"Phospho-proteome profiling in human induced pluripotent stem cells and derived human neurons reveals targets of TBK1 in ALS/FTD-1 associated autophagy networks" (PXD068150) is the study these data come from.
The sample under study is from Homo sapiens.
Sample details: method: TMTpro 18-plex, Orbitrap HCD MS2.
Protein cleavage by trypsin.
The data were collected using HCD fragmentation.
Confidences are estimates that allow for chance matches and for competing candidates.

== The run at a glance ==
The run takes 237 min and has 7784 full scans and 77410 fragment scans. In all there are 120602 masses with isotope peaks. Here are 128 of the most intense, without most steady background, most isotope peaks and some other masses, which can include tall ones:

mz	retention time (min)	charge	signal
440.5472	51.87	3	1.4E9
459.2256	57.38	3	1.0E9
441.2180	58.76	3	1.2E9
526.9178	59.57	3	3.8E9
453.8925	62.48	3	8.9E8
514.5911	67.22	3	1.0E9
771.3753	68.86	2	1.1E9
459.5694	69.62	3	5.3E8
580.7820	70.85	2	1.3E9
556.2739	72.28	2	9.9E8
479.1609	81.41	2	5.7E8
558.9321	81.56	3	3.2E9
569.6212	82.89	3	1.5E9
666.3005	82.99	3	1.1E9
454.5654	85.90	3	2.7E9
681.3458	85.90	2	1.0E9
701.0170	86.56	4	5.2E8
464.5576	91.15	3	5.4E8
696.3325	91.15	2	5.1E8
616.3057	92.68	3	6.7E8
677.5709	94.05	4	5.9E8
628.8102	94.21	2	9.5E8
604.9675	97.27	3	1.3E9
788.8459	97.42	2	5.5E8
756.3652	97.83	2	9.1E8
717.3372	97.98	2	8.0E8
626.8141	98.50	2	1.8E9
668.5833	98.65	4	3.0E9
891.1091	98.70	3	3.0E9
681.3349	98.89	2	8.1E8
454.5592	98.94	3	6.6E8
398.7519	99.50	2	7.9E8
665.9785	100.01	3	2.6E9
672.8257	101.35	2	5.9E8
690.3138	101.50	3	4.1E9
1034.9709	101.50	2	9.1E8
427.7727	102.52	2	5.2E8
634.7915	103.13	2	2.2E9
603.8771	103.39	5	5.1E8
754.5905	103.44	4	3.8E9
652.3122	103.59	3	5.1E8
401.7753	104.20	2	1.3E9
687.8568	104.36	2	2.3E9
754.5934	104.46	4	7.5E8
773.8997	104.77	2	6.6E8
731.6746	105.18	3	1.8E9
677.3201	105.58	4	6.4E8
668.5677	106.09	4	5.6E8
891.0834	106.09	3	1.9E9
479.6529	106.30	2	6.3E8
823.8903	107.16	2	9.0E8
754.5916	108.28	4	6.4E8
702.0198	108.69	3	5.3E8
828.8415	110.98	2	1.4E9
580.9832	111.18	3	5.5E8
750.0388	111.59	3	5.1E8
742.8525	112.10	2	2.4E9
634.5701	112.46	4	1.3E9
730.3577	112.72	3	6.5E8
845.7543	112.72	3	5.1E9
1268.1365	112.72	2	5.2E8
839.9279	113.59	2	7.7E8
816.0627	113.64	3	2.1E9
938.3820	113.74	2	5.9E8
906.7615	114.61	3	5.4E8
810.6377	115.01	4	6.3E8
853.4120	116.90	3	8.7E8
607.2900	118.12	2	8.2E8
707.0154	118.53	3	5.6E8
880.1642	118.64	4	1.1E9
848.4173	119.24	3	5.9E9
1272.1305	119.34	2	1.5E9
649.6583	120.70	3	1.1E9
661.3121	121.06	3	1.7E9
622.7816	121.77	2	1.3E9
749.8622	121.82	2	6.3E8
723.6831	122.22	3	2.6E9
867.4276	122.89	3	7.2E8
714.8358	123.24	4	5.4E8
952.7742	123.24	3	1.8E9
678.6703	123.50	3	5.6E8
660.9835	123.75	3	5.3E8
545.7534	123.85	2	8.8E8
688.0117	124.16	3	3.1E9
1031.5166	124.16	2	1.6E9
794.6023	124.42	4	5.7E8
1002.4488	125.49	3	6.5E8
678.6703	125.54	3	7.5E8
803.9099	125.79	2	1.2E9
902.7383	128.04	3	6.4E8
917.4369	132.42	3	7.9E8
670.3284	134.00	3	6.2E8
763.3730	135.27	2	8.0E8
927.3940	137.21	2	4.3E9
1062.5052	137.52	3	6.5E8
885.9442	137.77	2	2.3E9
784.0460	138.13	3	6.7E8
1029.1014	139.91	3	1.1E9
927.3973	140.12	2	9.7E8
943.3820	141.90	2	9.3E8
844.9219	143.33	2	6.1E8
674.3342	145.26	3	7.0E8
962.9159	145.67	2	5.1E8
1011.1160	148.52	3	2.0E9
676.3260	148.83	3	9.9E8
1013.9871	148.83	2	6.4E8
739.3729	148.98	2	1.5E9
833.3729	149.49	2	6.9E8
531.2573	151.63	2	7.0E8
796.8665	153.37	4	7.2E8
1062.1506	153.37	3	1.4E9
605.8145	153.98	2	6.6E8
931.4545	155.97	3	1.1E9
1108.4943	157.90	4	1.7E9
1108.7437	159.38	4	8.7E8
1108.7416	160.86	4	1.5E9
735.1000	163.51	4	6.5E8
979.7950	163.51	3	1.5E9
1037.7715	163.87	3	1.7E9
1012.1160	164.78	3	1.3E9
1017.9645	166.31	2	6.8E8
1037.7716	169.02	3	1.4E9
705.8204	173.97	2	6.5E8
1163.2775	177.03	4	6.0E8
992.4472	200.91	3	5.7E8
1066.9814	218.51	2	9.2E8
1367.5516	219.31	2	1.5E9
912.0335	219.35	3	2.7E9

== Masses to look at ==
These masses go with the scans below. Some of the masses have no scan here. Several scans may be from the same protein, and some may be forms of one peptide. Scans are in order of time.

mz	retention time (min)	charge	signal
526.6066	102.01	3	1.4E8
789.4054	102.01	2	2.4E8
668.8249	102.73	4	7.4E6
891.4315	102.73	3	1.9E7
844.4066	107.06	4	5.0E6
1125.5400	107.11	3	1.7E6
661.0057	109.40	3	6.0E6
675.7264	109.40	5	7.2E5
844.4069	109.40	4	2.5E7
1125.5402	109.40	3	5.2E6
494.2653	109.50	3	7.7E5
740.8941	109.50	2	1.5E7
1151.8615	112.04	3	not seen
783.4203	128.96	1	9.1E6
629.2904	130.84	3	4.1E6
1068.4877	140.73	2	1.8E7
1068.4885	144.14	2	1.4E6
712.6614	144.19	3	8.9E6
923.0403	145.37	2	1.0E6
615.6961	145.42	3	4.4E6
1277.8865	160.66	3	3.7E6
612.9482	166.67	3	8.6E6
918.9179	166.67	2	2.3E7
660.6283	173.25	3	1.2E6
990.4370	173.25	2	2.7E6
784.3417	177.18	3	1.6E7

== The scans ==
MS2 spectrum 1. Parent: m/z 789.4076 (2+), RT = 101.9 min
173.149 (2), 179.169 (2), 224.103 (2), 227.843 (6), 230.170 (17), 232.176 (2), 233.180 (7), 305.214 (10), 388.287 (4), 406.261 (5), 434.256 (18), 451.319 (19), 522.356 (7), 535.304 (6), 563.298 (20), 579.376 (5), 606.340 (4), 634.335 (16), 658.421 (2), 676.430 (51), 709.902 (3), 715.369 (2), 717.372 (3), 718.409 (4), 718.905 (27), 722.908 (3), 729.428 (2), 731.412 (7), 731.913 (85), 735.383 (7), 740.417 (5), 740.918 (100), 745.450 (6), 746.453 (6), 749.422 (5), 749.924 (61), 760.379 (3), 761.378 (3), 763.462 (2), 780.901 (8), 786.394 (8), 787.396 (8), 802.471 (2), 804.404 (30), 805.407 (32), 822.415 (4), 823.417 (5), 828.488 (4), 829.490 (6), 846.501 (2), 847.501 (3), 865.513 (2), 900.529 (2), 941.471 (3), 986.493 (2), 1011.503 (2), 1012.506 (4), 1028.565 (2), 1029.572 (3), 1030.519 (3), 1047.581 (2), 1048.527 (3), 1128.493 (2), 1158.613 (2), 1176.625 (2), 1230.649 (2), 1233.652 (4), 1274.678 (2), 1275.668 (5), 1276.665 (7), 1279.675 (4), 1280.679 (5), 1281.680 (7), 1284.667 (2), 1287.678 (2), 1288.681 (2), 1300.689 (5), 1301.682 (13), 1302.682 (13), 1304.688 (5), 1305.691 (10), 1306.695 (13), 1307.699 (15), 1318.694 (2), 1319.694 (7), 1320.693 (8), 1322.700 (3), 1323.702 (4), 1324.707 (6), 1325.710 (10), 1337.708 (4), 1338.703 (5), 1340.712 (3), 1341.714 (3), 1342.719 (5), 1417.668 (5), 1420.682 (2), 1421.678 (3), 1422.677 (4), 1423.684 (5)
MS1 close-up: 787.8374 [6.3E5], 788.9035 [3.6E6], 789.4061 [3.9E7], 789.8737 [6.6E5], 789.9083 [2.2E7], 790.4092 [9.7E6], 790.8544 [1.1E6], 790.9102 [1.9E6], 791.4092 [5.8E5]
Peak identities: 451.319 is y1 | 522.356 is y2 | 579.376 is y3 | 676.430 is y4 | 434.256 is b1 | 563.298 is b2 | 634.335 is b3 | 735.383 is b4 | 658.421 is y4-H2O | 745.450 is y5-H3PO4 | 846.501 is y6-H3PO4 | 717.372 is b4-H2O | 804.404 is b5-H3PO4 | 406.261 is a1 | 535.304 is a2 | 606.340 is a3 | 740.417 is precursor-H3PO4^2 | 305.214 is whole tag
Possible peptides:
  (tmtpro)-EEATS(ph)PGAK(tmtpro) - strong
Protein: Transcription factor 20 (TCF20, Q9UGU0)

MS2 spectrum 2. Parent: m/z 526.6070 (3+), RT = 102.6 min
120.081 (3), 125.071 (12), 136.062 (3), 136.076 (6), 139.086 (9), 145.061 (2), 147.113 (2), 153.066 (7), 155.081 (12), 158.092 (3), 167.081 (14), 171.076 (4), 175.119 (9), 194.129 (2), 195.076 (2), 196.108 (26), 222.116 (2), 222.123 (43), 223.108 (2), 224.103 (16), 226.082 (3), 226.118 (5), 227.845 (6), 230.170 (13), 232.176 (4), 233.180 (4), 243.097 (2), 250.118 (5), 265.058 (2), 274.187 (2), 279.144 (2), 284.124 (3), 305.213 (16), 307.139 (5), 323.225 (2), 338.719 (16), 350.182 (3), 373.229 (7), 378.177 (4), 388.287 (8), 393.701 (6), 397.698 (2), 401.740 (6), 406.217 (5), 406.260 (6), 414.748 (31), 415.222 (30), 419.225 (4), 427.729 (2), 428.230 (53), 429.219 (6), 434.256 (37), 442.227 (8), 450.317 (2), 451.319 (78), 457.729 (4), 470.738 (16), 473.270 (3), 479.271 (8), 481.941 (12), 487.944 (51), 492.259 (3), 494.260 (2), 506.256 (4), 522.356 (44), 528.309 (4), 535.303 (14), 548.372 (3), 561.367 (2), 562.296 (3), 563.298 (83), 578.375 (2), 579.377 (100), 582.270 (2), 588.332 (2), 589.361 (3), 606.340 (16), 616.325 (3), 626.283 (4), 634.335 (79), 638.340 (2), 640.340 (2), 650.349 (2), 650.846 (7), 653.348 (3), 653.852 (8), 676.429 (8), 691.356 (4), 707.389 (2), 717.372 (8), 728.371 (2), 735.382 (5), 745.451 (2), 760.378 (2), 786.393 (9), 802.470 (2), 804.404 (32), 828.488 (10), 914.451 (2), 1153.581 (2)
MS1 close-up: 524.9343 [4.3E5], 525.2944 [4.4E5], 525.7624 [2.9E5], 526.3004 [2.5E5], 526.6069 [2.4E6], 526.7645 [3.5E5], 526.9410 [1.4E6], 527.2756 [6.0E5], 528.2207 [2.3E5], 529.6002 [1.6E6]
Same neutral mass as scan 1, at another charge. The peaks in common include scan 1's b1, b2, b3, b4, y1, y2, y3 and y4.
Peak identities: 451.319 is y1 | 522.356 is y2 | 579.377 is y3 | 676.429 is y4 | 338.719 is y4^2 | 434.256 is b1 | 563.298 is b2 | 634.335 is b3 | 735.382 is b4 | 561.367 is y3-H2O | 745.451 is y5-H3PO4 | 373.229 is y5-H3PO4^2 | 616.325 is b3-H2O | 717.372 is b4-H2O | 804.404 is b5-H3PO4 | 406.260 is a1 | 535.303 is a2 | 606.340 is a3 | 707.389 is a4 | 155.081 is int PG | 226.118 is int PGA | 265.058 is int S(ph)P | 305.213 is whole tag
Possible peptides:
  (tmtpro)-EEATS(ph)PGAK(tmtpro) - very strong
Protein: Transcription factor 20 (TCF20, Q9UGU0)

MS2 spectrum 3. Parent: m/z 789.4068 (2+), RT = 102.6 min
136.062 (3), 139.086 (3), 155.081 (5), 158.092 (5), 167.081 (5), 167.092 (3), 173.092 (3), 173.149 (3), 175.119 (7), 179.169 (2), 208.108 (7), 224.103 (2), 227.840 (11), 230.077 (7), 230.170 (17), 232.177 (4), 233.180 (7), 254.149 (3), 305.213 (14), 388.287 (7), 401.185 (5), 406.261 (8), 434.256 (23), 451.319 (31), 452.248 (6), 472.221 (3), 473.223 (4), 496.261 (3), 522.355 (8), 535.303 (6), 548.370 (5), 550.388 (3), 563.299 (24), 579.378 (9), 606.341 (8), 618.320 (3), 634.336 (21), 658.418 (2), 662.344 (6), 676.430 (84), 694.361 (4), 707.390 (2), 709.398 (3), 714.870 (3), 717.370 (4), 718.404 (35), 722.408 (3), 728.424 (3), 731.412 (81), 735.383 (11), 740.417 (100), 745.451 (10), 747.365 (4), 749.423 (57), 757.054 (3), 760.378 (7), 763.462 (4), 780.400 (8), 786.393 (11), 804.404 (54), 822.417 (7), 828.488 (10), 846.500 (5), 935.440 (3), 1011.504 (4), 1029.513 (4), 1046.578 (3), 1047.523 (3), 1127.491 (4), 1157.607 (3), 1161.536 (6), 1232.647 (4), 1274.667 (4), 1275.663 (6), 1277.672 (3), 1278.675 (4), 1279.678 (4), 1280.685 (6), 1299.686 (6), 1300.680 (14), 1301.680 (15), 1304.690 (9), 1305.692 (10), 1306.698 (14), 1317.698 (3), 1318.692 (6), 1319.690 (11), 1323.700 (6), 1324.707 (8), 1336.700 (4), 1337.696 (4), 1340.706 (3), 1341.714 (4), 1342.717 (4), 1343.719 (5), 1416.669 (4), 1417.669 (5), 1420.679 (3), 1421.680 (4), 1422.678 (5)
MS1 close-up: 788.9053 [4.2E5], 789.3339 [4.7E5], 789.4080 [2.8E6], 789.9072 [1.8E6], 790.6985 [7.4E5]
The same neutral mass as scan 2, at another charge and at about the same time. Recurring here: that scan's b1, b2, b3, b4, y1, y2, y3 and y4.
Peak identities: 451.319 is y1 | 522.355 is y2 | 579.378 is y3 | 676.430 is y4 | 434.256 is b1 | 563.299 is b2 | 634.336 is b3 | 735.383 is b4 | 1127.491 is b8 | 658.418 is y4-H2O | 745.451 is y5-H3PO4 | 846.500 is y6-H3PO4 | 1046.578 is y8-H3PO4 | 717.370 is b4-H2O | 804.404 is b5-H3PO4 | 1029.513 is b8-H3PO4 | 406.261 is a1 | 535.303 is a2 | 606.341 is a3 | 707.390 is a4 | 740.417 is precursor-H3PO4^2 | 780.400 is precursor-H2O^2 | 155.081 is int PG | 173.092 is int AT | 305.213 is whole tag
Possible peptides:
  (tmtpro)-EEATS(ph)PGAK(tmtpro) - strong
Protein: Transcription factor 20 (TCF20, Q9UGU0)

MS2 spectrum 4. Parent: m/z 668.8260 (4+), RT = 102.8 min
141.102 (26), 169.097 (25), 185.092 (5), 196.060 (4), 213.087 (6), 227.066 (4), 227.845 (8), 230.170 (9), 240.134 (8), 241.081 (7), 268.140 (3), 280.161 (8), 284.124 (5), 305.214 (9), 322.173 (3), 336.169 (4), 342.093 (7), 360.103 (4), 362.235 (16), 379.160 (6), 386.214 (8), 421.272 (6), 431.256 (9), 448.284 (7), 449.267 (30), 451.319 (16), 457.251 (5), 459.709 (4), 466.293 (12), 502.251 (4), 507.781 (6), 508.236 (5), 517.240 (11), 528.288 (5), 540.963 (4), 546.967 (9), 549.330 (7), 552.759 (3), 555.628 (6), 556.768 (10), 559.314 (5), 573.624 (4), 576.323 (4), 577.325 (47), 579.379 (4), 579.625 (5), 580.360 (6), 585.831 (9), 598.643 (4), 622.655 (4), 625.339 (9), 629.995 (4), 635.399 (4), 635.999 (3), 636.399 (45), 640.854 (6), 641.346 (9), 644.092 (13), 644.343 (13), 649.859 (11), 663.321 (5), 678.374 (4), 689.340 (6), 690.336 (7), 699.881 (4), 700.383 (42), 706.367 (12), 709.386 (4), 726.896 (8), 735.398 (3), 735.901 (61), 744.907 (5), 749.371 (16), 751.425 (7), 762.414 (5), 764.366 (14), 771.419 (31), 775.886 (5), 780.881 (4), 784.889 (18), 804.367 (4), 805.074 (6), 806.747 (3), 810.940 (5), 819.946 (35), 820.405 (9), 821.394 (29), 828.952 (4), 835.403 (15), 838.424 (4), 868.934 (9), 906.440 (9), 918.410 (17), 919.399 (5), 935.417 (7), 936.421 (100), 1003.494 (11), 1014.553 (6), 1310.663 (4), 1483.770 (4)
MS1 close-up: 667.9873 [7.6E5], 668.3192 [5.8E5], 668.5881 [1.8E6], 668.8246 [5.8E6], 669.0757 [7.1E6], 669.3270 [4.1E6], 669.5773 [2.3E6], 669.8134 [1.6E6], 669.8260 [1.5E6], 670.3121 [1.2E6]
Peak identities: 451.319 is y1 | 579.379 is y3 | 636.399 is y4 | 751.425 is y5 | 556.768 is y8^2 | 749.371 is y11^2 | 784.889 is y12^2 | 820.405 is y13^2 | 868.934 is y14^2 | 579.625 is y14^3 | 362.235 is b1 | 449.267 is b2 | 577.325 is b3 | 706.367 is b4 | 821.394 is b5 | 936.421 is b6 | 780.881 is b12^2 | 1014.553 is y8-H3PO4 | 507.781 is y8-H3PO4^2 | 585.831 is y9-H3PO4^2 | 649.859 is y10-H3PO4^2 | 690.336 is y10-NH3^2 | 700.383 is y11-H3PO4^2 | 735.901 is y12-H3PO4^2 | 775.886 is y12-H2O^2 | 771.419 is y13-H3PO4^2 | 819.946 is y14-H3PO4^2 | 431.256 is b2-H2O | 559.314 is b3-H2O | 689.340 is b4-NH3 | 804.367 is b5-NH3 | 919.399 is b6-NH3 | 421.272 is a2 | 549.330 is a3 | 678.374 is a4 | 141.102 is int PA-CO | 169.097 is int PA | 185.092 is int DP-CO | 213.087 is int DP | 240.134 is int PAA | 284.124 is int DPA | 342.093 is int EDD-H2O | 360.103 is int EDD | 386.214 is int TQR | 457.251 is int ATQR | 625.339 is int PAATQR | 305.214 is whole tag
Possible peptides:
  (tmtpro)-GSQEDDPAATQRPPS(ph)N(deam)GGAK(tmtpro) - strong
Protein: Transcription factor 20 (TCF20, Q9UGU0)

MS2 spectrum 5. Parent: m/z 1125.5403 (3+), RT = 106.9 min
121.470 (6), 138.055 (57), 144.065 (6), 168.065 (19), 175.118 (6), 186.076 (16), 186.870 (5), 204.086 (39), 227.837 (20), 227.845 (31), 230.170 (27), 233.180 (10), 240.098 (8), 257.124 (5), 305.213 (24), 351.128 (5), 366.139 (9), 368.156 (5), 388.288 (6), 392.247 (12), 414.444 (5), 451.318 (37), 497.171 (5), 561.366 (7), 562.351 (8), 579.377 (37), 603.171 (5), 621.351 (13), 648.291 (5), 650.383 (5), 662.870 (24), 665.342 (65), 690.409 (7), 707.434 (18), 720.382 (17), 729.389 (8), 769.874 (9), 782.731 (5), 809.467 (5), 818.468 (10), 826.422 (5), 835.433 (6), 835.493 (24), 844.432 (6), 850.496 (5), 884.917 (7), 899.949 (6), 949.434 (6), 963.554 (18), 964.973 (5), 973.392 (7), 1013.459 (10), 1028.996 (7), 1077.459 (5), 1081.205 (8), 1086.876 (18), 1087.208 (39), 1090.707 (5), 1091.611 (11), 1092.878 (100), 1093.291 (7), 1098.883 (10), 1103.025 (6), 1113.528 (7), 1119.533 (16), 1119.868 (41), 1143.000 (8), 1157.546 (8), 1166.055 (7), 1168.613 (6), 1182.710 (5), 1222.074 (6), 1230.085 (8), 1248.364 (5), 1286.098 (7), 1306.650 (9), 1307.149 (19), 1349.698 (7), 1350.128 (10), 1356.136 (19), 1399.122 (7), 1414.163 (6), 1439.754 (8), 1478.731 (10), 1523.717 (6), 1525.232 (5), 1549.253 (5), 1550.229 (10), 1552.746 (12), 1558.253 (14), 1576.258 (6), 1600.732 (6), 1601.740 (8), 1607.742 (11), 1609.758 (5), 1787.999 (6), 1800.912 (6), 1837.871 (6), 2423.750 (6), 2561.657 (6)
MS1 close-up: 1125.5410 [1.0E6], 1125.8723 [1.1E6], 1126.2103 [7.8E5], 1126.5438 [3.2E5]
Peak identities: 451.318 is y1 | 579.377 is y2 | 707.434 is y3 | 835.493 is y4 | 963.554 is y5 | 1091.611 is y6 | 1349.698 is y8 | 1478.731 is y9 | 1837.871 is y12 | 392.247 is b1 | 1013.459 is b13^2 | 561.366 is y2-H2O | 562.351 is y2-NH3 | 690.409 is y3-NH3 | 818.468 is y4-NH3 | 1306.650 is y17-H2O^2 | 1307.149 is y17-NH3^2 | 662.870 is b8-H3PO4^2 | 1439.754 is b9-H3PO4 | 720.382 is b9-H3PO4^2 | 835.433 is b11-H3PO4^2 | 899.949 is b12-H3PO4^2 | 1028.996 is b14-H3PO4^2 | 1157.546 is b16-H3PO4^2 | 1092.878 is precursor-H3PO4^3 | 1119.533 is precursor-H2O^3 | 1119.868 is precursor-NH3^3 | 305.213 is whole tag
Possible peptides:
  (tmtpro)-SAS(ph)N(deam)GSK(tmtpro)TDTEEEEEQQQQQK(tmtpro) - strong
Protein: Transcription factor 20 (TCF20, Q9UGU0)

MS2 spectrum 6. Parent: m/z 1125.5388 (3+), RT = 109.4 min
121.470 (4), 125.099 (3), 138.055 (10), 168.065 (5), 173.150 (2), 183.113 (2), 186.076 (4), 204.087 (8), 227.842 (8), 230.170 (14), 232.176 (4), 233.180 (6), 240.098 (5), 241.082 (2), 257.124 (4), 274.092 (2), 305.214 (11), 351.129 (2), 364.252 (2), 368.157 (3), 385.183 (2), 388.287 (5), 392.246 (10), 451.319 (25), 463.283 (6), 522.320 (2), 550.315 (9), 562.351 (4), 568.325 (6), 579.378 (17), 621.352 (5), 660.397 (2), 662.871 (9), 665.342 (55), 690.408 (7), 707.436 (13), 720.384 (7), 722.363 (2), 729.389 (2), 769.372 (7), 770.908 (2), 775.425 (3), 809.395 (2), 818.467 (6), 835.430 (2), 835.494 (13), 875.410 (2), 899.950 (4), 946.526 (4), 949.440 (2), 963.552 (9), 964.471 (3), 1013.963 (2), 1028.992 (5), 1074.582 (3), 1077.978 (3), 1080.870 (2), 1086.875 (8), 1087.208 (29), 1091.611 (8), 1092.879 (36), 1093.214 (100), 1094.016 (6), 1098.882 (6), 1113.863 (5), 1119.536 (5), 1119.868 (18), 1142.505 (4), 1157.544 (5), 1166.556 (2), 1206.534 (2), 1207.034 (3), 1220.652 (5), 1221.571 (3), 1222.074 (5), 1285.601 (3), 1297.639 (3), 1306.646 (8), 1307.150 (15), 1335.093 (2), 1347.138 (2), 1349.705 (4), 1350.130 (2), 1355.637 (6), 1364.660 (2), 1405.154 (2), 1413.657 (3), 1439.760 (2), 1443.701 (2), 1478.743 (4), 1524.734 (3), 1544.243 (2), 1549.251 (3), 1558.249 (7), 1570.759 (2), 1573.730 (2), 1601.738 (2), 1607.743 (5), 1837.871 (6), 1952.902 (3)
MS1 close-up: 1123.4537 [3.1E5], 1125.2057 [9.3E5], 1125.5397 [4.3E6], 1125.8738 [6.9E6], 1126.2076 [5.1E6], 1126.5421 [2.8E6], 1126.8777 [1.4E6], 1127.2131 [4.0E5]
The same precursor as scan 5, but 2 min later. A modification may sit on another residue here, which would move the fragments between the two sites. The peaks in common include that scan's y2, y3, y4, y5, y6, y8, y9 and y12.
Peak identities: 451.319 is y1 | 579.378 is y2 | 707.436 is y3 | 835.494 is y4 | 963.552 is y5 | 1091.611 is y6 | 1220.652 is y7 | 1349.705 is y8 | 1478.743 is y9 | 1837.871 is y12 | 1952.902 is y13 | 1355.637 is y17^2 | 392.246 is b1 | 463.283 is b2 | 550.315 is b3 | 665.342 is b4 | 722.363 is b5 | 769.372 is b9^2 | 1077.978 is b14^2 | 1142.505 is b15^2 | 1206.534 is b16^2 | 562.351 is y2-NH3 | 690.408 is y3-NH3 | 818.467 is y4-NH3 | 946.526 is y5-NH3 | 1074.582 is y6-NH3 | 1306.646 is y17-H3PO4^2 | 662.871 is b8-H3PO4^2 | 1439.760 is b9-H3PO4 | 720.384 is b9-H3PO4^2 | 770.908 is b10-H3PO4^2 | 835.430 is b11-H3PO4^2 | 875.410 is b11-H2O^2 | 899.950 is b12-H3PO4^2 | 964.471 is b13-H3PO4^2 | 1028.992 is b14-H3PO4^2 | 1157.544 is b16-H3PO4^2 | 1221.571 is b17-H3PO4^2 | 1285.601 is b18-H3PO4^2 | 1413.657 is b20-H3PO4^2 | 364.252 is a1 | 522.320 is a3 | 1092.879 is precursor-H3PO4^3 | 1119.536 is precursor-H2O^3 | 1119.868 is precursor-NH3^3 | 257.124 is int QQ | 385.183 is int QQQ | 305.214 is whole tag | 1093.214 is precursor-H3PO4^3 M+1 | 1207.034 is b16^2 M+1 | 1222.074 is b17-H3PO4^2 M+1 | 1307.150 is y17-H3PO4^2 M+1
Possible peptides:
  (tmtpro)-SASN(deam)GS(ph)K(tmtpro)TDTEEEEEQQQQQK(tmtpro) - strong
Protein: Transcription factor 20 (TCF20, Q9UGU0)

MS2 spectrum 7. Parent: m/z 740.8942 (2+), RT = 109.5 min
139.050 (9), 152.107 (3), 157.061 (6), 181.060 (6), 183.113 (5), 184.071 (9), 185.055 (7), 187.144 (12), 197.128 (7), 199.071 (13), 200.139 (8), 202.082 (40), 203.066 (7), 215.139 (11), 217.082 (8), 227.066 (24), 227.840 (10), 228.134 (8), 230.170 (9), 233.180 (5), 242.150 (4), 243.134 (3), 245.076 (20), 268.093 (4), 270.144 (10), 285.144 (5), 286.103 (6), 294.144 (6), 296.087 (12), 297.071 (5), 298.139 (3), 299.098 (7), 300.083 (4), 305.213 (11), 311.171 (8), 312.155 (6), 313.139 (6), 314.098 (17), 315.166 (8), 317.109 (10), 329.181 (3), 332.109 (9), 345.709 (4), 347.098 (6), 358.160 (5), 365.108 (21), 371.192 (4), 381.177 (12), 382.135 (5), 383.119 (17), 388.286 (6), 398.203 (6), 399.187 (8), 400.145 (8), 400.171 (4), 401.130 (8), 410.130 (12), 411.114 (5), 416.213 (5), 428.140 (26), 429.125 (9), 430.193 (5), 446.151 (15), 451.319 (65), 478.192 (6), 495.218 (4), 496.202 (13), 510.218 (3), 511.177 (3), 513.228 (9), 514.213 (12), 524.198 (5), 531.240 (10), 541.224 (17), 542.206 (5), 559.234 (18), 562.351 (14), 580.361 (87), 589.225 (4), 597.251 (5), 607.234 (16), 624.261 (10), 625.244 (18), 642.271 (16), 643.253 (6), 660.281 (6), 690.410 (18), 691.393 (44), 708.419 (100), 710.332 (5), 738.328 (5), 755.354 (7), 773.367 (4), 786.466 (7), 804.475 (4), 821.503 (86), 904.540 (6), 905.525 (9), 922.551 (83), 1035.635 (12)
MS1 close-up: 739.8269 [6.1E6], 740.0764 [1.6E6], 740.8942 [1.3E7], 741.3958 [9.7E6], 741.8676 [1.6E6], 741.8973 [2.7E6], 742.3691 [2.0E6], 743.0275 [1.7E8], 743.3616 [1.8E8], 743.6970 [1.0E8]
Peak identities: 451.319 is y1 | 580.361 is y2 | 708.419 is y3 | 821.503 is y4 | 922.551 is y5 | 1035.635 is y6 | 245.076 is b2 | 332.109 is b3 | 446.151 is b4 | 559.234 is b5 | 660.281 is b6 | 773.367 is b7 | 562.351 is y2-H2O | 690.410 is y3-H2O | 691.393 is y3-NH3 | 804.475 is y4-NH3 | 904.540 is y5-H2O | 905.525 is y5-NH3 | 227.066 is b2-H2O | 314.098 is b3-H2O | 428.140 is b4-H2O | 429.125 is b4-NH3 | 541.224 is b5-H2O | 542.206 is b5-NH3 | 642.271 is b6-H2O | 643.253 is b6-NH3 | 755.354 is b7-H2O | 217.082 is a2 | 531.240 is a5 | 184.071 is int SN-H2O | 185.055 is int DS-H2O | 187.144 is int LT-CO | 197.128 is int LT-H2O | 200.139 is int NL-CO | 202.082 is int SN | 203.066 is int DS | 215.139 is int LT | 228.134 is int NL | 242.150 is int LQ | 299.098 is int DSN-H2O | 311.171 is int NLT-H2O | 315.166 is int SNL | 317.109 is int DSN | 329.181 is int NLT | 371.192 is int LQE | 416.213 is int SNLT | 430.193 is int DSNL | 305.213 is whole tag
Possible peptides:
  EDSNLTLQEK(tmtpro) - very strong
Protein: Ras GTPase-activating-like protein IQGAP1 (IQGAP1, P46940)

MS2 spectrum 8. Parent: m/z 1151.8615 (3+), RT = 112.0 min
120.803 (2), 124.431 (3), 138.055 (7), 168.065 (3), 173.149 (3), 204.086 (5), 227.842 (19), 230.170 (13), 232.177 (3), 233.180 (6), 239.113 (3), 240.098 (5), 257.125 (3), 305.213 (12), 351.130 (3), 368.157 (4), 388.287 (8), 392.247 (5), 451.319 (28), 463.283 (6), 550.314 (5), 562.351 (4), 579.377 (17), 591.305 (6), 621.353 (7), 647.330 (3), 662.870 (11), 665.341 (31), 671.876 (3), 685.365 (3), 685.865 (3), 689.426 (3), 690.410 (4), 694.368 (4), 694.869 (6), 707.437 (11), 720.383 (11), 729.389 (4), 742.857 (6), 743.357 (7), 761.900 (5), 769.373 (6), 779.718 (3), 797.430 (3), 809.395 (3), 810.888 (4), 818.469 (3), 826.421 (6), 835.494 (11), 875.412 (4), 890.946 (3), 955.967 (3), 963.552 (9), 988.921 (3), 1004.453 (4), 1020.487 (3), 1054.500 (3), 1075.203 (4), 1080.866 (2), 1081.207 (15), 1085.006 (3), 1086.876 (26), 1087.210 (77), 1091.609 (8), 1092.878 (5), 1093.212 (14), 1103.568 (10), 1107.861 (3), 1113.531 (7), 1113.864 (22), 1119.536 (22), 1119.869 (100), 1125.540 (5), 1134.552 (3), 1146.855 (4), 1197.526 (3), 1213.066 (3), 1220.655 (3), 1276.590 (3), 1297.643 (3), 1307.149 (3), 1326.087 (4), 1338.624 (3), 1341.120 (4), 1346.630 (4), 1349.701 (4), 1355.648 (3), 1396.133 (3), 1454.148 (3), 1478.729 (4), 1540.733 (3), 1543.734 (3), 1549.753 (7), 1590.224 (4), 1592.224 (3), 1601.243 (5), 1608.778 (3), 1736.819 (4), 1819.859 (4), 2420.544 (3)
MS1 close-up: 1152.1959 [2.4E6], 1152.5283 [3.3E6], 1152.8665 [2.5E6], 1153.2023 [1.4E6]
Compared with scan 5, the neutral mass is about 78.96 Da heavier. The peaks in common include that scan's y1, y2, y3, y4, y5, y6, y8 and y9.
Peak identities: 451.319 is y1 | 579.377 is y2 | 707.437 is y3 | 835.494 is y4 | 963.552 is y5 | 1091.609 is y6 | 1220.655 is y7 | 1349.701 is y8 | 1478.729 is y9 | 1736.819 is y11 | 392.247 is b1 | 463.283 is b2 | 550.314 is b3 | 562.351 is y2-NH3 | 689.426 is y3-H2O | 690.410 is y3-NH3 | 818.469 is y4-NH3 | 1819.859 is y12-H3PO4 | 1346.630 is y17-H3PO4^2 | 647.330 is b4-NH3 | 305.213 is whole tag
Possible peptides:
  (tmtpro)-SASNGS(ph)K(tmtpro)TDT(ph)EEEEEQQQQQK(tmtpro) - weak
  (tmtpro)-SASNGSK(tmtpro)T(ph)DT(ph)EEEEEQQQQQK(tmtpro) - very weak
  (tmtpro)-SASNGS(ph)K(tmtpro)T(ph)DTEEEEEQQQQQK(tmtpro) - very weak
Protein: Transcription factor 20 (TCF20, Q9UGU0)

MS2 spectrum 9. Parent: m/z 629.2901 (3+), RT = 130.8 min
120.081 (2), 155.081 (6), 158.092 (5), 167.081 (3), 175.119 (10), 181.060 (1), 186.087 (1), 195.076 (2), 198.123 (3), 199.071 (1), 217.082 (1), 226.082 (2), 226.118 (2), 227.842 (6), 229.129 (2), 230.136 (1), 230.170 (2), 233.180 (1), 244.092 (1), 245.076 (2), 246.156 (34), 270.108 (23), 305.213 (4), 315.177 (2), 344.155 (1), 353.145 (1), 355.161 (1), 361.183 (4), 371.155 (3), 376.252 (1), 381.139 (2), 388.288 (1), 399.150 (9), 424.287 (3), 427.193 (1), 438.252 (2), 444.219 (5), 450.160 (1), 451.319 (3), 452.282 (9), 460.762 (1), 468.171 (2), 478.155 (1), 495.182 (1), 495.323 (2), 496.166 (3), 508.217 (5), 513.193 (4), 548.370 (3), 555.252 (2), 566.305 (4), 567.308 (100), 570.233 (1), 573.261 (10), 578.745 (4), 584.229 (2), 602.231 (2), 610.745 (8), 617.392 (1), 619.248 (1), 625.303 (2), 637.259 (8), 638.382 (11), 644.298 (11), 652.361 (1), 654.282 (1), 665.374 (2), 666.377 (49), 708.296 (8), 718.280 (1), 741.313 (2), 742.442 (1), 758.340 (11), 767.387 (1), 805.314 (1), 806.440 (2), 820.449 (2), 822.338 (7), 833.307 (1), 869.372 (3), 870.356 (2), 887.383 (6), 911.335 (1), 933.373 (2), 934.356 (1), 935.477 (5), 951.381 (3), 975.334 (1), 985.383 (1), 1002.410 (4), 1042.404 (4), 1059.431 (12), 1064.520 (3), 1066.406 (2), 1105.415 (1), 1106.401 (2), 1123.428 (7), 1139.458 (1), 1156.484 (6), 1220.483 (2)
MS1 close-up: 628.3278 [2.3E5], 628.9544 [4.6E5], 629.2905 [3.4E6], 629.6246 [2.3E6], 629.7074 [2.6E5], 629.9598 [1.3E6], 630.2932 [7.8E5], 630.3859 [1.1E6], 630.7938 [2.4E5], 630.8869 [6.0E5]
Peak identities: 175.119 is y1 | 246.156 is y2 | 361.183 is y3 | 508.217 is y4 | 637.259 is y5 | 708.296 is y6 | 822.338 is y7 | 951.381 is y8 | 1066.406 is y9 | 1123.428 is y10 | 1220.483 is y11 | 610.745 is y11^2 | 452.282 is b1 | 567.308 is b2 | 666.377 is b3 | 820.449 is b5 | 935.477 is b6 | 1064.520 is b7 | 158.092 is y1-NH3 | 229.129 is y2-NH3 | 344.155 is y3-NH3 | 444.219 is y4-CH4SO | 573.261 is y5-CH4SO | 619.248 is y5-H2O | 644.298 is y6-CH4SO | 758.340 is y7-CH4SO | 805.314 is y7-NH3 | 887.383 is y8-CH4SO | 933.373 is y8-H2O | 934.356 is y8-NH3 | 1002.410 is y9-CH4SO | 1059.431 is y10-CH4SO | 1105.415 is y10-H2O | 1106.401 is y10-NH3 | 1156.484 is y11-CH4SO | 578.745 is y11-CH4SO^2 | 602.231 is y11-NH3^2 | 424.287 is a1 | 638.382 is a3 | 155.081 is int PG | 186.087 is int NA | 217.082 is int DE-CO | 226.082 is int EN-H2O | 244.092 is int EN | 245.076 is int DE | 270.108 is int PGD | 399.150 is int PGDE | 513.193 is int PGDEN | 584.229 is int PGDENA | 120.081 is immonium F | 305.213 is whole tag
Possible peptides:
  (tmtpro)-FDVPGDENAEM(ox)DAR - very strong
Protein: Ras GTPase-activating-like protein IQGAP1 (IQGAP1, P46940)

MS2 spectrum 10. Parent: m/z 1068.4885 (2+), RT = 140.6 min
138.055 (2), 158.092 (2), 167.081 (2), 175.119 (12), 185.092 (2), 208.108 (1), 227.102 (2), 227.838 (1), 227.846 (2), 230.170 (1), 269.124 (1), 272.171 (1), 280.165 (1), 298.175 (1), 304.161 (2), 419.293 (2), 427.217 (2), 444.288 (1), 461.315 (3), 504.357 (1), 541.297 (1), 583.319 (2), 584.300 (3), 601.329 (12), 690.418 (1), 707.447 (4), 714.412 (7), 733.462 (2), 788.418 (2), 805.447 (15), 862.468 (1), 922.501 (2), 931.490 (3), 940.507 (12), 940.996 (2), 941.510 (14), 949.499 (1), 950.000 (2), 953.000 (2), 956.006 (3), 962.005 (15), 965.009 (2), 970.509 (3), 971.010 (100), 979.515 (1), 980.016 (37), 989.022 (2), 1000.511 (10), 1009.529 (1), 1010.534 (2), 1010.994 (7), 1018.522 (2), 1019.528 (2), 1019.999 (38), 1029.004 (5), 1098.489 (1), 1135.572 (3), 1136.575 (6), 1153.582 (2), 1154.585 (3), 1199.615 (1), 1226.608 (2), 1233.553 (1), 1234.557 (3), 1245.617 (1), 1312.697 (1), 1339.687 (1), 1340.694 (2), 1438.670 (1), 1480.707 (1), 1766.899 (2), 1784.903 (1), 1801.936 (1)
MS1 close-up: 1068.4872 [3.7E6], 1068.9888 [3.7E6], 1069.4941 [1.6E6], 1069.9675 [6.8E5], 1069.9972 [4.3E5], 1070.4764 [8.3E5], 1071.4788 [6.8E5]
Peak identities: 175.119 is y1 | 304.161 is y2 | 601.329 is y5 | 714.412 is y6 | 940.507 is y8 | 461.315 is b1 | 690.418 is b4 | 805.447 is b5 | 862.468 is b6 | 158.092 is y1-NH3 | 583.319 is y5-H2O | 584.300 is y5-NH3 | 922.501 is y8-H2O | 1009.529 is y9-H3PO4 | 1233.553 is y11-H3PO4 | 788.418 is b5-NH3 | 931.490 is b7-H3PO4 | 1098.489 is b8-H3PO4 | 504.357 is a2 | 280.165 is int LPS-H2O | 298.175 is int LPS | 427.217 is int ELPS | 941.510 is y8 M+1
Possible peptides:
  (tmtpro)-RATGDGS(ph)S(ph)PELPSLER - very strong
Protein: Zinc finger protein 106 (ZNF106, Q9H2Y7)

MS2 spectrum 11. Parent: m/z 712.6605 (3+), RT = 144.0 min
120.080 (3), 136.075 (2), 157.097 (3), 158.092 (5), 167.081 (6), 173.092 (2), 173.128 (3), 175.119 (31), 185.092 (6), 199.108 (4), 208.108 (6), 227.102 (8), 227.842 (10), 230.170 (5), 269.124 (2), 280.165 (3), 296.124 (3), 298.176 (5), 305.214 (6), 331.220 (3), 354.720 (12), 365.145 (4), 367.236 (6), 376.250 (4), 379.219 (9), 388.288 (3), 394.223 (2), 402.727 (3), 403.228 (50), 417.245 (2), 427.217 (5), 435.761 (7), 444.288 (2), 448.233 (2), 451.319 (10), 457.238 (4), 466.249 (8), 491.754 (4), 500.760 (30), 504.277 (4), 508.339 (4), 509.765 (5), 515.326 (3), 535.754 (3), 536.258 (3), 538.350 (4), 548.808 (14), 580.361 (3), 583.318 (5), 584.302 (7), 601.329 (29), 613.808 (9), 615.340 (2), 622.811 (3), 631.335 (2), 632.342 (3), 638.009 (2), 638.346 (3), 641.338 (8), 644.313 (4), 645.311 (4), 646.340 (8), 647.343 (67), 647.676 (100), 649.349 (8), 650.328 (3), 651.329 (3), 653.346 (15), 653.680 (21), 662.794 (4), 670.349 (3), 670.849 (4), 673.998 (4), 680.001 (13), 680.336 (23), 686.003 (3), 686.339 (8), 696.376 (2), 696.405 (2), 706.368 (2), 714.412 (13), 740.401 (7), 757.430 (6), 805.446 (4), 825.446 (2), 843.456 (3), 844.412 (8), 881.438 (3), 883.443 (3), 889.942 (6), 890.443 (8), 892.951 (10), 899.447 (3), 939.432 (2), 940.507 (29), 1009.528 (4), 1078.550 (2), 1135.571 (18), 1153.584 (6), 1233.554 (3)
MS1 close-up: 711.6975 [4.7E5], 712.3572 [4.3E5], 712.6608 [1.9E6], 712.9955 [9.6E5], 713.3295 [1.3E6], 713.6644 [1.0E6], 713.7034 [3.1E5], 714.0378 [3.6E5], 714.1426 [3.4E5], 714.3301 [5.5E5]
The same neutral mass as scan 10, in a different charge state, but 3 min later. Shared peaks include scan 10's b5, y1, y5, y6 and y8.
Peak identities: 175.119 is y1 | 417.245 is y3 | 504.277 is y4 | 601.329 is y5 | 714.412 is y6 | 843.456 is y7 | 940.507 is y8 | 805.446 is b5 | 403.228 is b5^2 | 158.092 is y1-NH3 | 583.318 is y5-H2O | 584.302 is y5-NH3 | 696.405 is y6-H2O | 825.446 is y7-H2O | 1009.528 is y9-H3PO4 | 1233.554 is y11-H3PO4 | 515.326 is b2-NH3 | 394.223 is b5-H2O^2 | 466.249 is b7-H3PO4^2 | 662.794 is b10-H3PO4^2 | 680.001 is precursor-H3PO4^3 | 280.165 is int LPS-H2O | 298.176 is int LPS | 427.217 is int ELPS | 305.214 is whole tag | 680.336 is precursor-H3PO4^3 M+1
Possible peptides:
  (tmtpro)-RATGDGS(ph)S(ph)PELPSLER - very strong
Protein: Zinc finger protein 106 (ZNF106, Q9H2Y7)

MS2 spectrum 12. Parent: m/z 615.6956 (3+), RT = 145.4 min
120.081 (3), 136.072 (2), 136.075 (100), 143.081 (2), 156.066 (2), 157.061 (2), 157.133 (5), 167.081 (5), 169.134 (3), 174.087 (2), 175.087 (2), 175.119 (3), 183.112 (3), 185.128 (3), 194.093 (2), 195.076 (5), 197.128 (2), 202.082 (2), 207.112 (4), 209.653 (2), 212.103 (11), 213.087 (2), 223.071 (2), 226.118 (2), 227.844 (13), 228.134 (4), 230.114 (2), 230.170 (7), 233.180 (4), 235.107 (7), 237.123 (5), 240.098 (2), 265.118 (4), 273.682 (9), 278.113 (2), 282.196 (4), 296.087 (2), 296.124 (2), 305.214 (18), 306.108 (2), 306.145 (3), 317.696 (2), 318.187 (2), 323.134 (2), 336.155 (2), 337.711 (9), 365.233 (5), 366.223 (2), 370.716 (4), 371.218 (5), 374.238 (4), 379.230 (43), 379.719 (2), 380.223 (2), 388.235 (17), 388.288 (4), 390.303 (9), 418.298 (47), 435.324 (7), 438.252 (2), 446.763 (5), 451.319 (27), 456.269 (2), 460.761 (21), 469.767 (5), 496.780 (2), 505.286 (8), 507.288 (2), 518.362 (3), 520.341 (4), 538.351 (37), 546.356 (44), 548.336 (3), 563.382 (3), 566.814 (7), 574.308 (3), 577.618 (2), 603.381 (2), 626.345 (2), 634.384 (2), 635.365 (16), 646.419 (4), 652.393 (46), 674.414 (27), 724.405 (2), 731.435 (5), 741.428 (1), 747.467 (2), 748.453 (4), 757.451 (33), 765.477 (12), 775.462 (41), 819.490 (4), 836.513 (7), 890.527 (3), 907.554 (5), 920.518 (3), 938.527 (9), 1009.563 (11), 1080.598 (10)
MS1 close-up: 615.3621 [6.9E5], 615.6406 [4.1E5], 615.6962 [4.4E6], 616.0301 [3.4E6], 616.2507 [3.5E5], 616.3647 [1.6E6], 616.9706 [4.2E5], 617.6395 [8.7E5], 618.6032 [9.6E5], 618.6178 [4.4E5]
Peak identities: 451.319 is y1 | 538.351 is y2 | 652.393 is y3 | 765.477 is y4 | 836.513 is y5 | 907.554 is y6 | 418.298 is b1 | 546.356 is b2 | 674.414 is b3 | 775.462 is b4 | 938.527 is b5 | 1009.563 is b6 | 1080.598 is b7 | 520.341 is y2-H2O | 634.384 is y3-H2O | 635.365 is y3-NH3 | 317.696 is y3-H2O^2 | 318.187 is y3-NH3^2 | 747.467 is y4-H2O | 748.453 is y4-NH3 | 374.238 is y4-H2O^2 | 819.490 is y5-NH3 | 890.527 is y6-NH3 | 757.451 is b4-H2O | 920.518 is b5-H2O | 390.303 is a1 | 518.362 is a2 | 646.419 is a3 | 143.081 is int AA | 157.133 is int AL-CO | 174.087 is int NS-CO | 185.128 is int AL | 202.082 is int NS | 207.112 is int YA-CO | 212.103 is int QT-H2O | 228.134 is int LN | 230.114 is int QT | 235.107 is int YA | 237.123 is int TY-CO | 265.118 is int TY | 306.145 is int YAA | 336.155 is int TYA | 136.075 is immonium Y | 305.214 is whole tag
Possible peptides:
  (tmtpro)-LQQTYAALNSK(tmtpro) - very strong
Protein: Ras GTPase-activating-like protein IQGAP1 (IQGAP1, P46940)

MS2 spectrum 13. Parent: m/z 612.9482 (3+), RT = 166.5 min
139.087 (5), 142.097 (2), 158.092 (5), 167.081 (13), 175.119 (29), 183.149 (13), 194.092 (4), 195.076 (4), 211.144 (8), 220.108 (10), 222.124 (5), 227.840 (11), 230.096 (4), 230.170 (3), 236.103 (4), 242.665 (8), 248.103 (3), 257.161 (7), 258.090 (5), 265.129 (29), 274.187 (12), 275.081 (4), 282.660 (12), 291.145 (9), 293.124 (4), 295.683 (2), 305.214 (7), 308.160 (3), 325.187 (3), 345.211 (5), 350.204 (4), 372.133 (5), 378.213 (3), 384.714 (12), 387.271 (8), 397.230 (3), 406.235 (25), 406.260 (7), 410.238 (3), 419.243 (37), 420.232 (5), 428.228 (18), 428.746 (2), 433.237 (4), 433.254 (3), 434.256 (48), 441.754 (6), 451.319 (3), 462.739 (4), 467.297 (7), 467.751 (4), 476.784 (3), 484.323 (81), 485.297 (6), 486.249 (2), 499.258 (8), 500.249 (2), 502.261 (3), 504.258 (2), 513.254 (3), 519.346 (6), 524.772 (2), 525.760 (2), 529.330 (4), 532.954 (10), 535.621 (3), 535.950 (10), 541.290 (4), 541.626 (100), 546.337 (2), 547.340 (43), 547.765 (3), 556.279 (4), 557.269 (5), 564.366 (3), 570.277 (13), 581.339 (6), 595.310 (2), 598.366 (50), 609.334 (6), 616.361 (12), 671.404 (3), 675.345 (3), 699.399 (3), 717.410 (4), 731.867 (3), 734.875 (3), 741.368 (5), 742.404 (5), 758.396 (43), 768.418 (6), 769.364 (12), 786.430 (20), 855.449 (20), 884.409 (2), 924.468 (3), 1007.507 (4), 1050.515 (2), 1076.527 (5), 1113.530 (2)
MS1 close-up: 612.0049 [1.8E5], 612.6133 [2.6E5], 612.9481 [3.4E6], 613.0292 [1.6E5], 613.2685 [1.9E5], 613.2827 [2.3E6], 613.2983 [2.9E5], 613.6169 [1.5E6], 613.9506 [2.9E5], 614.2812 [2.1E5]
Peak identities: 175.119 is y1 | 274.187 is y2 | 387.271 is y3 | 484.323 is y4 | 242.665 is y4^2 | 598.366 is y5 | 758.396 is y6 | 855.449 is y7 | 428.228 is y7^2 | 434.256 is b1 | 547.340 is b2 | 158.092 is y1-NH3 | 257.161 is y2-NH3 | 467.297 is y4-NH3 | 581.339 is y5-NH3 | 741.368 is y6-NH3 | 924.468 is y8-H3PO4 | 462.739 is y8-H3PO4^2 | 529.330 is b2-H2O | 616.361 is b3-H3PO4 | 717.410 is b4-H3PO4 | 884.409 is b5-H3PO4 | 406.260 is a1 | 519.346 is a2 | 183.149 is int PI-CO | 211.144 is int PI | 230.096 is int PC(cam)-CO | 258.090 is int PC(cam) | 275.081 is int C(cam)N | 325.187 is int NPI | 372.133 is int PC(cam)N | 305.214 is whole tag
Possible peptides:
  (tmtpro)-ELS(ph)TS(ph)PC(cam)NPIVR - moderate
  (tmtpro)-ELST(ph)S(ph)PC(cam)NPIVR - very weak
Protein: Zinc finger protein 106 (ZNF106, Q9H2Y7)

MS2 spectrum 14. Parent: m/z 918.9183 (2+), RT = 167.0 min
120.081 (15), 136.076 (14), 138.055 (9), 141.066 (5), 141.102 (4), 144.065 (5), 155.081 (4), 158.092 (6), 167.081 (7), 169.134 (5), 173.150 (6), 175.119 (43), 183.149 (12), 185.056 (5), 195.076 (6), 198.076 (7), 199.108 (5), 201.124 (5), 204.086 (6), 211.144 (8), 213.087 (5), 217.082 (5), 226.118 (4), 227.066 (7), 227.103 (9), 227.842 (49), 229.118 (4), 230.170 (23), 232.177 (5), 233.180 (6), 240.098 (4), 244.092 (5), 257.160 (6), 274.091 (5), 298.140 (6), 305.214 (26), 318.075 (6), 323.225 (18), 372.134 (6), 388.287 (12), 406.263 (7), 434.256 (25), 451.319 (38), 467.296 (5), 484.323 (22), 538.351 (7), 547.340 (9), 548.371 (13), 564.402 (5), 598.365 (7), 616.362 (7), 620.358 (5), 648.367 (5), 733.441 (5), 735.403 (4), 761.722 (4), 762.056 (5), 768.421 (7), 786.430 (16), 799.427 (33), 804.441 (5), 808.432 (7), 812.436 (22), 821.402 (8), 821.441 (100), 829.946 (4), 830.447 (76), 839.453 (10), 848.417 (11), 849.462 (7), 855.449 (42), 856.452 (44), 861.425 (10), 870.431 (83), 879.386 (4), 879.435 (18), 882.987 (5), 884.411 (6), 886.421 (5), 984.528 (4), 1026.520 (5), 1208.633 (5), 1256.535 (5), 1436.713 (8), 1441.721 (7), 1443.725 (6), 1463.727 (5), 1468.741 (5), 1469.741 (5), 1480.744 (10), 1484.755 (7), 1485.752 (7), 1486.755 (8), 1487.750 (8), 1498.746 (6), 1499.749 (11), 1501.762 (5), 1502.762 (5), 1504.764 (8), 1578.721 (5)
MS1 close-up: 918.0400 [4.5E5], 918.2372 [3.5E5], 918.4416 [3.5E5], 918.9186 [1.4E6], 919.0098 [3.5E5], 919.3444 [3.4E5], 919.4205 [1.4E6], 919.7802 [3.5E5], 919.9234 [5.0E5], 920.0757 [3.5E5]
Peak identities: 175.119 is y1 | 484.323 is y4 | 598.365 is y5 | 855.449 is y7 | 434.256 is b1 | 547.340 is b2 | 158.092 is y1-NH3 | 257.160 is y2-NH3 | 467.296 is y4-NH3 | 616.362 is b3-H3PO4 | 884.411 is b5-H3PO4 | 406.263 is a1 | 305.214 is whole tag | 856.452 is y7 M+1
Possible peptides:
  (tmtpro)-ELS(ph)TS(ph)PC(cam)NPIVR - moderate
  (tmtpro)-ELST(ph)S(ph)PC(cam)NPIVR - very weak
  (tmtpro)-ELS(ph)T(ph)SPC(cam)NPIVR - very weak
Protein: Zinc finger protein 106 (ZNF106, Q9H2Y7)

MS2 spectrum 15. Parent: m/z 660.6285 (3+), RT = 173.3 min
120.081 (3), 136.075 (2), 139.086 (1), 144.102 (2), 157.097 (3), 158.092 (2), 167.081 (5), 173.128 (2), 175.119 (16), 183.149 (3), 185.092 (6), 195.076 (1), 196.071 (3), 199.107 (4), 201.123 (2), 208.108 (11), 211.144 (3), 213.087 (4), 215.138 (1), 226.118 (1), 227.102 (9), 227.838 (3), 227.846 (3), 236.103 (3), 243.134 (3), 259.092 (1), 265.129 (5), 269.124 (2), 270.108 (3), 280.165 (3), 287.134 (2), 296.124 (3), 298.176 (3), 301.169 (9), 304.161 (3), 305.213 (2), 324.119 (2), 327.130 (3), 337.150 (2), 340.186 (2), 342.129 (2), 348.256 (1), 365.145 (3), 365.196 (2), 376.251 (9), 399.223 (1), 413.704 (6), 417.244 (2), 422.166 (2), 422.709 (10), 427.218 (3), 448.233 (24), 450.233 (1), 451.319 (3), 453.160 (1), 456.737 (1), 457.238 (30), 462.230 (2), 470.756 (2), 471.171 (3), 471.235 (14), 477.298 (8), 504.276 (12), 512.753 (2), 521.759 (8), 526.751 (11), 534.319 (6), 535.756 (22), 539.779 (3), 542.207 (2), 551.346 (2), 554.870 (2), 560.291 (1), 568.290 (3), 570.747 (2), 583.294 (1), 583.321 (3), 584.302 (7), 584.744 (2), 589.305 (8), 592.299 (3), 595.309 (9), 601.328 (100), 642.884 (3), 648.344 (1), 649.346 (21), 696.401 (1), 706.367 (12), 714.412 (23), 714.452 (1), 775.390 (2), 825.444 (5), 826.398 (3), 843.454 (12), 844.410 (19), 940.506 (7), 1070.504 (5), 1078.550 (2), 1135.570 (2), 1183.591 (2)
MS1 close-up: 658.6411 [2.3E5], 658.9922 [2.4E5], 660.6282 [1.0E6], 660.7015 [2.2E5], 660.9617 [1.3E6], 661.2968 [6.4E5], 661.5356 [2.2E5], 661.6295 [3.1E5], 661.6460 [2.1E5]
Compared with scan 11, the neutral mass is about 156.10 Da lighter. Shared peaks include scan 11's y1, y3, y4, y5, y6, y7 and y8. Shifted by that mass: scan 11's b5 to 649.346 (b4 here).
Peak identities: 175.119 is y1 | 304.161 is y2 | 417.244 is y3 | 504.276 is y4 | 601.328 is y5 | 301.169 is y5^2 | 714.412 is y6 | 843.454 is y7 | 940.506 is y8 | 470.756 is y8^2 | 376.251 is b1 | 477.298 is b2 | 534.319 is b3 | 649.346 is b4 | 706.367 is b5 | 158.092 is y1-NH3 | 287.134 is y2-NH3 | 583.321 is y5-H2O | 584.302 is y5-NH3 | 696.401 is y6-H2O | 825.444 is y7-H2O | 775.390 is b6-H3PO4 | 348.256 is a1 | 157.097 is int PS-CO | 167.081 is int PS-H2O | 173.128 is int SL-CO | 183.149 is int LP-CO | 185.092 is int PS | 199.107 is int PE-CO | 201.123 is int SL | 211.144 is int LP | 215.138 is int EL-CO | 227.102 is int PE | 243.134 is int EL | 280.165 is int LPS-H2O | 298.176 is int LPS | 340.186 is int PEL | 427.218 is int ELPS | 305.213 is whole tag
Possible peptides:
  (tmtpro)-ATGDGS(ph)S(ph)PELPSLER - very strong
Protein: Zinc finger protein 106 (ZNF106, Q9H2Y7)

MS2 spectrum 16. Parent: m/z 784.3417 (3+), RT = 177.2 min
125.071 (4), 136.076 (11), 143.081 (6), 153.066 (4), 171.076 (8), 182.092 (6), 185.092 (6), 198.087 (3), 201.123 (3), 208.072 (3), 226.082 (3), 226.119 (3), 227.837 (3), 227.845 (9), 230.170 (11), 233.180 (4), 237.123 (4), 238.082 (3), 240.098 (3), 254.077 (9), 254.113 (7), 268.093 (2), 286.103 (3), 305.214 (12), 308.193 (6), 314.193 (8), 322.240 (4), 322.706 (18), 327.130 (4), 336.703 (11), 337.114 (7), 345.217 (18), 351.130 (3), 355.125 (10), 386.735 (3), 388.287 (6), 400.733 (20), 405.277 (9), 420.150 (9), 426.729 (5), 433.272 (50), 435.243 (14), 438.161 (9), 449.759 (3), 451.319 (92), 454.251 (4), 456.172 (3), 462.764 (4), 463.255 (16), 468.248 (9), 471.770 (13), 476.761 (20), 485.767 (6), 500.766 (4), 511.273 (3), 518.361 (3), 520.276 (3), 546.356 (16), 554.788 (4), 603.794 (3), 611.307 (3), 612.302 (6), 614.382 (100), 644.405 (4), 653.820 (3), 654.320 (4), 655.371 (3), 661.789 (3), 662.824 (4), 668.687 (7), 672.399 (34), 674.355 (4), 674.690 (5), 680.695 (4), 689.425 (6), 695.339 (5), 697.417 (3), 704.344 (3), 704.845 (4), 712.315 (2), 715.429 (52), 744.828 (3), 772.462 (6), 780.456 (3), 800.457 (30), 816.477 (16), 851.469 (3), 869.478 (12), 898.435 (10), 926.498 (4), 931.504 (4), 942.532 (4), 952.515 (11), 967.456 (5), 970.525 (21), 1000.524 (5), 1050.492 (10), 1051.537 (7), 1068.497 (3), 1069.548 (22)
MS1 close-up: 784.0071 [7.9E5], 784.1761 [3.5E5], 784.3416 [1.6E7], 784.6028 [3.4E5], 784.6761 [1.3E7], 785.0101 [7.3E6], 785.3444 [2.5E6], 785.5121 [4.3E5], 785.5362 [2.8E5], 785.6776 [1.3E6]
Peak identities: 451.319 is y1 | 614.382 is y2 | 715.429 is y3 | 816.477 is y4 | 931.504 is y5 | 433.272 is b1 | 546.356 is b2 | 898.435 is b5 | 697.417 is y3-H2O | 1000.524 is y6-H3PO4 | 500.766 is y6-H3PO4^2 | 695.339 is b3-H2O | 672.399 is b4-H3PO4 | 800.457 is b5-H3PO4 | 967.456 is b6-H3PO4 | 1068.497 is b7-H3PO4 | 405.277 is a1 | 518.361 is a2 | 136.076 is immonium Y | 305.214 is whole tag
Possible peptides:
  (tmtpro)-QLS(ph)GQS(ph)TSS(ph)DTTYK(tmtpro) - moderate
  (tmtpro)-QLS(ph)GQSTS(ph)S(ph)DTTYK(tmtpro) - very weak
  (tmtpro)-QLS(ph)GQS(ph)TS(ph)SDTTYK(tmtpro) - very weak
  (tmtpro)-QLS(ph)GQST(ph)SS(ph)DTTYK(tmtpro) - very weak
Protein: Transcription factor 20 (TCF20, Q9UGU0)

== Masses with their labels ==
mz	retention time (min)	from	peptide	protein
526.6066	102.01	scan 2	(tmtpro)-EEATS(ph)PGAK(tmtpro)	TCF20
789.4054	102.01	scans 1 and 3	(tmtpro)-EEATS(ph)PGAK(tmtpro)	TCF20
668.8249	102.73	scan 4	(tmtpro)-GSQEDDPAATQRPPS(ph)N(deam)GGAK(tmtpro)	TCF20
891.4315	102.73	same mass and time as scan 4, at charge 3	(tmtpro)-GSQEDDPAATQRPPS(ph)N(deam)GGAK(tmtpro)	TCF20
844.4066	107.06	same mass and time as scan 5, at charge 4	(tmtpro)-SAS(ph)N(deam)GSK(tmtpro)TDTEEEEEQQQQQK(tmtpro)	TCF20
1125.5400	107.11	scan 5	(tmtpro)-SAS(ph)N(deam)GSK(tmtpro)TDTEEEEEQQQQQK(tmtpro)	TCF20
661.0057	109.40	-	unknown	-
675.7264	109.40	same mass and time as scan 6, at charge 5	(tmtpro)-SASN(deam)GS(ph)K(tmtpro)TDTEEEEEQQQQQK(tmtpro)	TCF20
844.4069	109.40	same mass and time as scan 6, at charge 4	(tmtpro)-SASN(deam)GS(ph)K(tmtpro)TDTEEEEEQQQQQK(tmtpro)	TCF20
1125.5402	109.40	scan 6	(tmtpro)-SASN(deam)GS(ph)K(tmtpro)TDTEEEEEQQQQQK(tmtpro)	TCF20
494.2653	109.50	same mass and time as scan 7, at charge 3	EDSNLTLQEK(tmtpro)	IQGAP1
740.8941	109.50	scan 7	EDSNLTLQEK(tmtpro)	IQGAP1
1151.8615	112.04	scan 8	(tmtpro)-SASNGS(ph)K(tmtpro)TDT(ph)EEEEEQQQQQK(tmtpro) (site uncertain)	TCF20
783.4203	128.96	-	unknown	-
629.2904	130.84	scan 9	(tmtpro)-FDVPGDENAEM(ox)DAR	IQGAP1
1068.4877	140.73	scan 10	(tmtpro)-RATGDGS(ph)S(ph)PELPSLER	ZNF106
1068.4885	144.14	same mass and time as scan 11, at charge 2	(tmtpro)-RATGDGS(ph)S(ph)PELPSLER	ZNF106
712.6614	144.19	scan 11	(tmtpro)-RATGDGS(ph)S(ph)PELPSLER	ZNF106
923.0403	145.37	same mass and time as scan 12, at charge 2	(tmtpro)-LQQTYAALNSK(tmtpro)	IQGAP1
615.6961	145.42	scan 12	(tmtpro)-LQQTYAALNSK(tmtpro)	IQGAP1
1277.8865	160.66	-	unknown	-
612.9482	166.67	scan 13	(tmtpro)-ELS(ph)TS(ph)PC(cam)NPIVR (site uncertain)	ZNF106
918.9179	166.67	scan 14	(tmtpro)-ELS(ph)TS(ph)PC(cam)NPIVR (site uncertain)	ZNF106
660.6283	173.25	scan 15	(tmtpro)-ATGDGS(ph)S(ph)PELPSLER	ZNF106
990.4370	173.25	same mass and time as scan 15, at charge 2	(tmtpro)-ATGDGS(ph)S(ph)PELPSLER	ZNF106
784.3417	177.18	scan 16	(tmtpro)-QLS(ph)GQS(ph)TSS(ph)DTTYK(tmtpro) (site uncertain)	TCF20

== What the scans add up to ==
- Scans 1, 2, 3, 4, 5, 6, 8 and 16: 4 peptides of Transcription factor 20 (TCF20, Q9UGU0). These scans cover residues 536-549, 579-587, 626-645 and 1755-1775 of its 1960 residues.
- Scans 7, 9 and 12: 3 peptides of Ras GTPase-activating-like protein IQGAP1 (IQGAP1, P46940). These scans cover residues 1369-1382, 1446-1455 and 1506-1516 of its 1657 residues.
- Scans 10, 11, 13, 14 and 15: 3 peptides of Zinc finger protein 106 (ZNF106, Q9H2Y7). These scans cover residues 637-648 and 1019-1034 of its 1883 residues.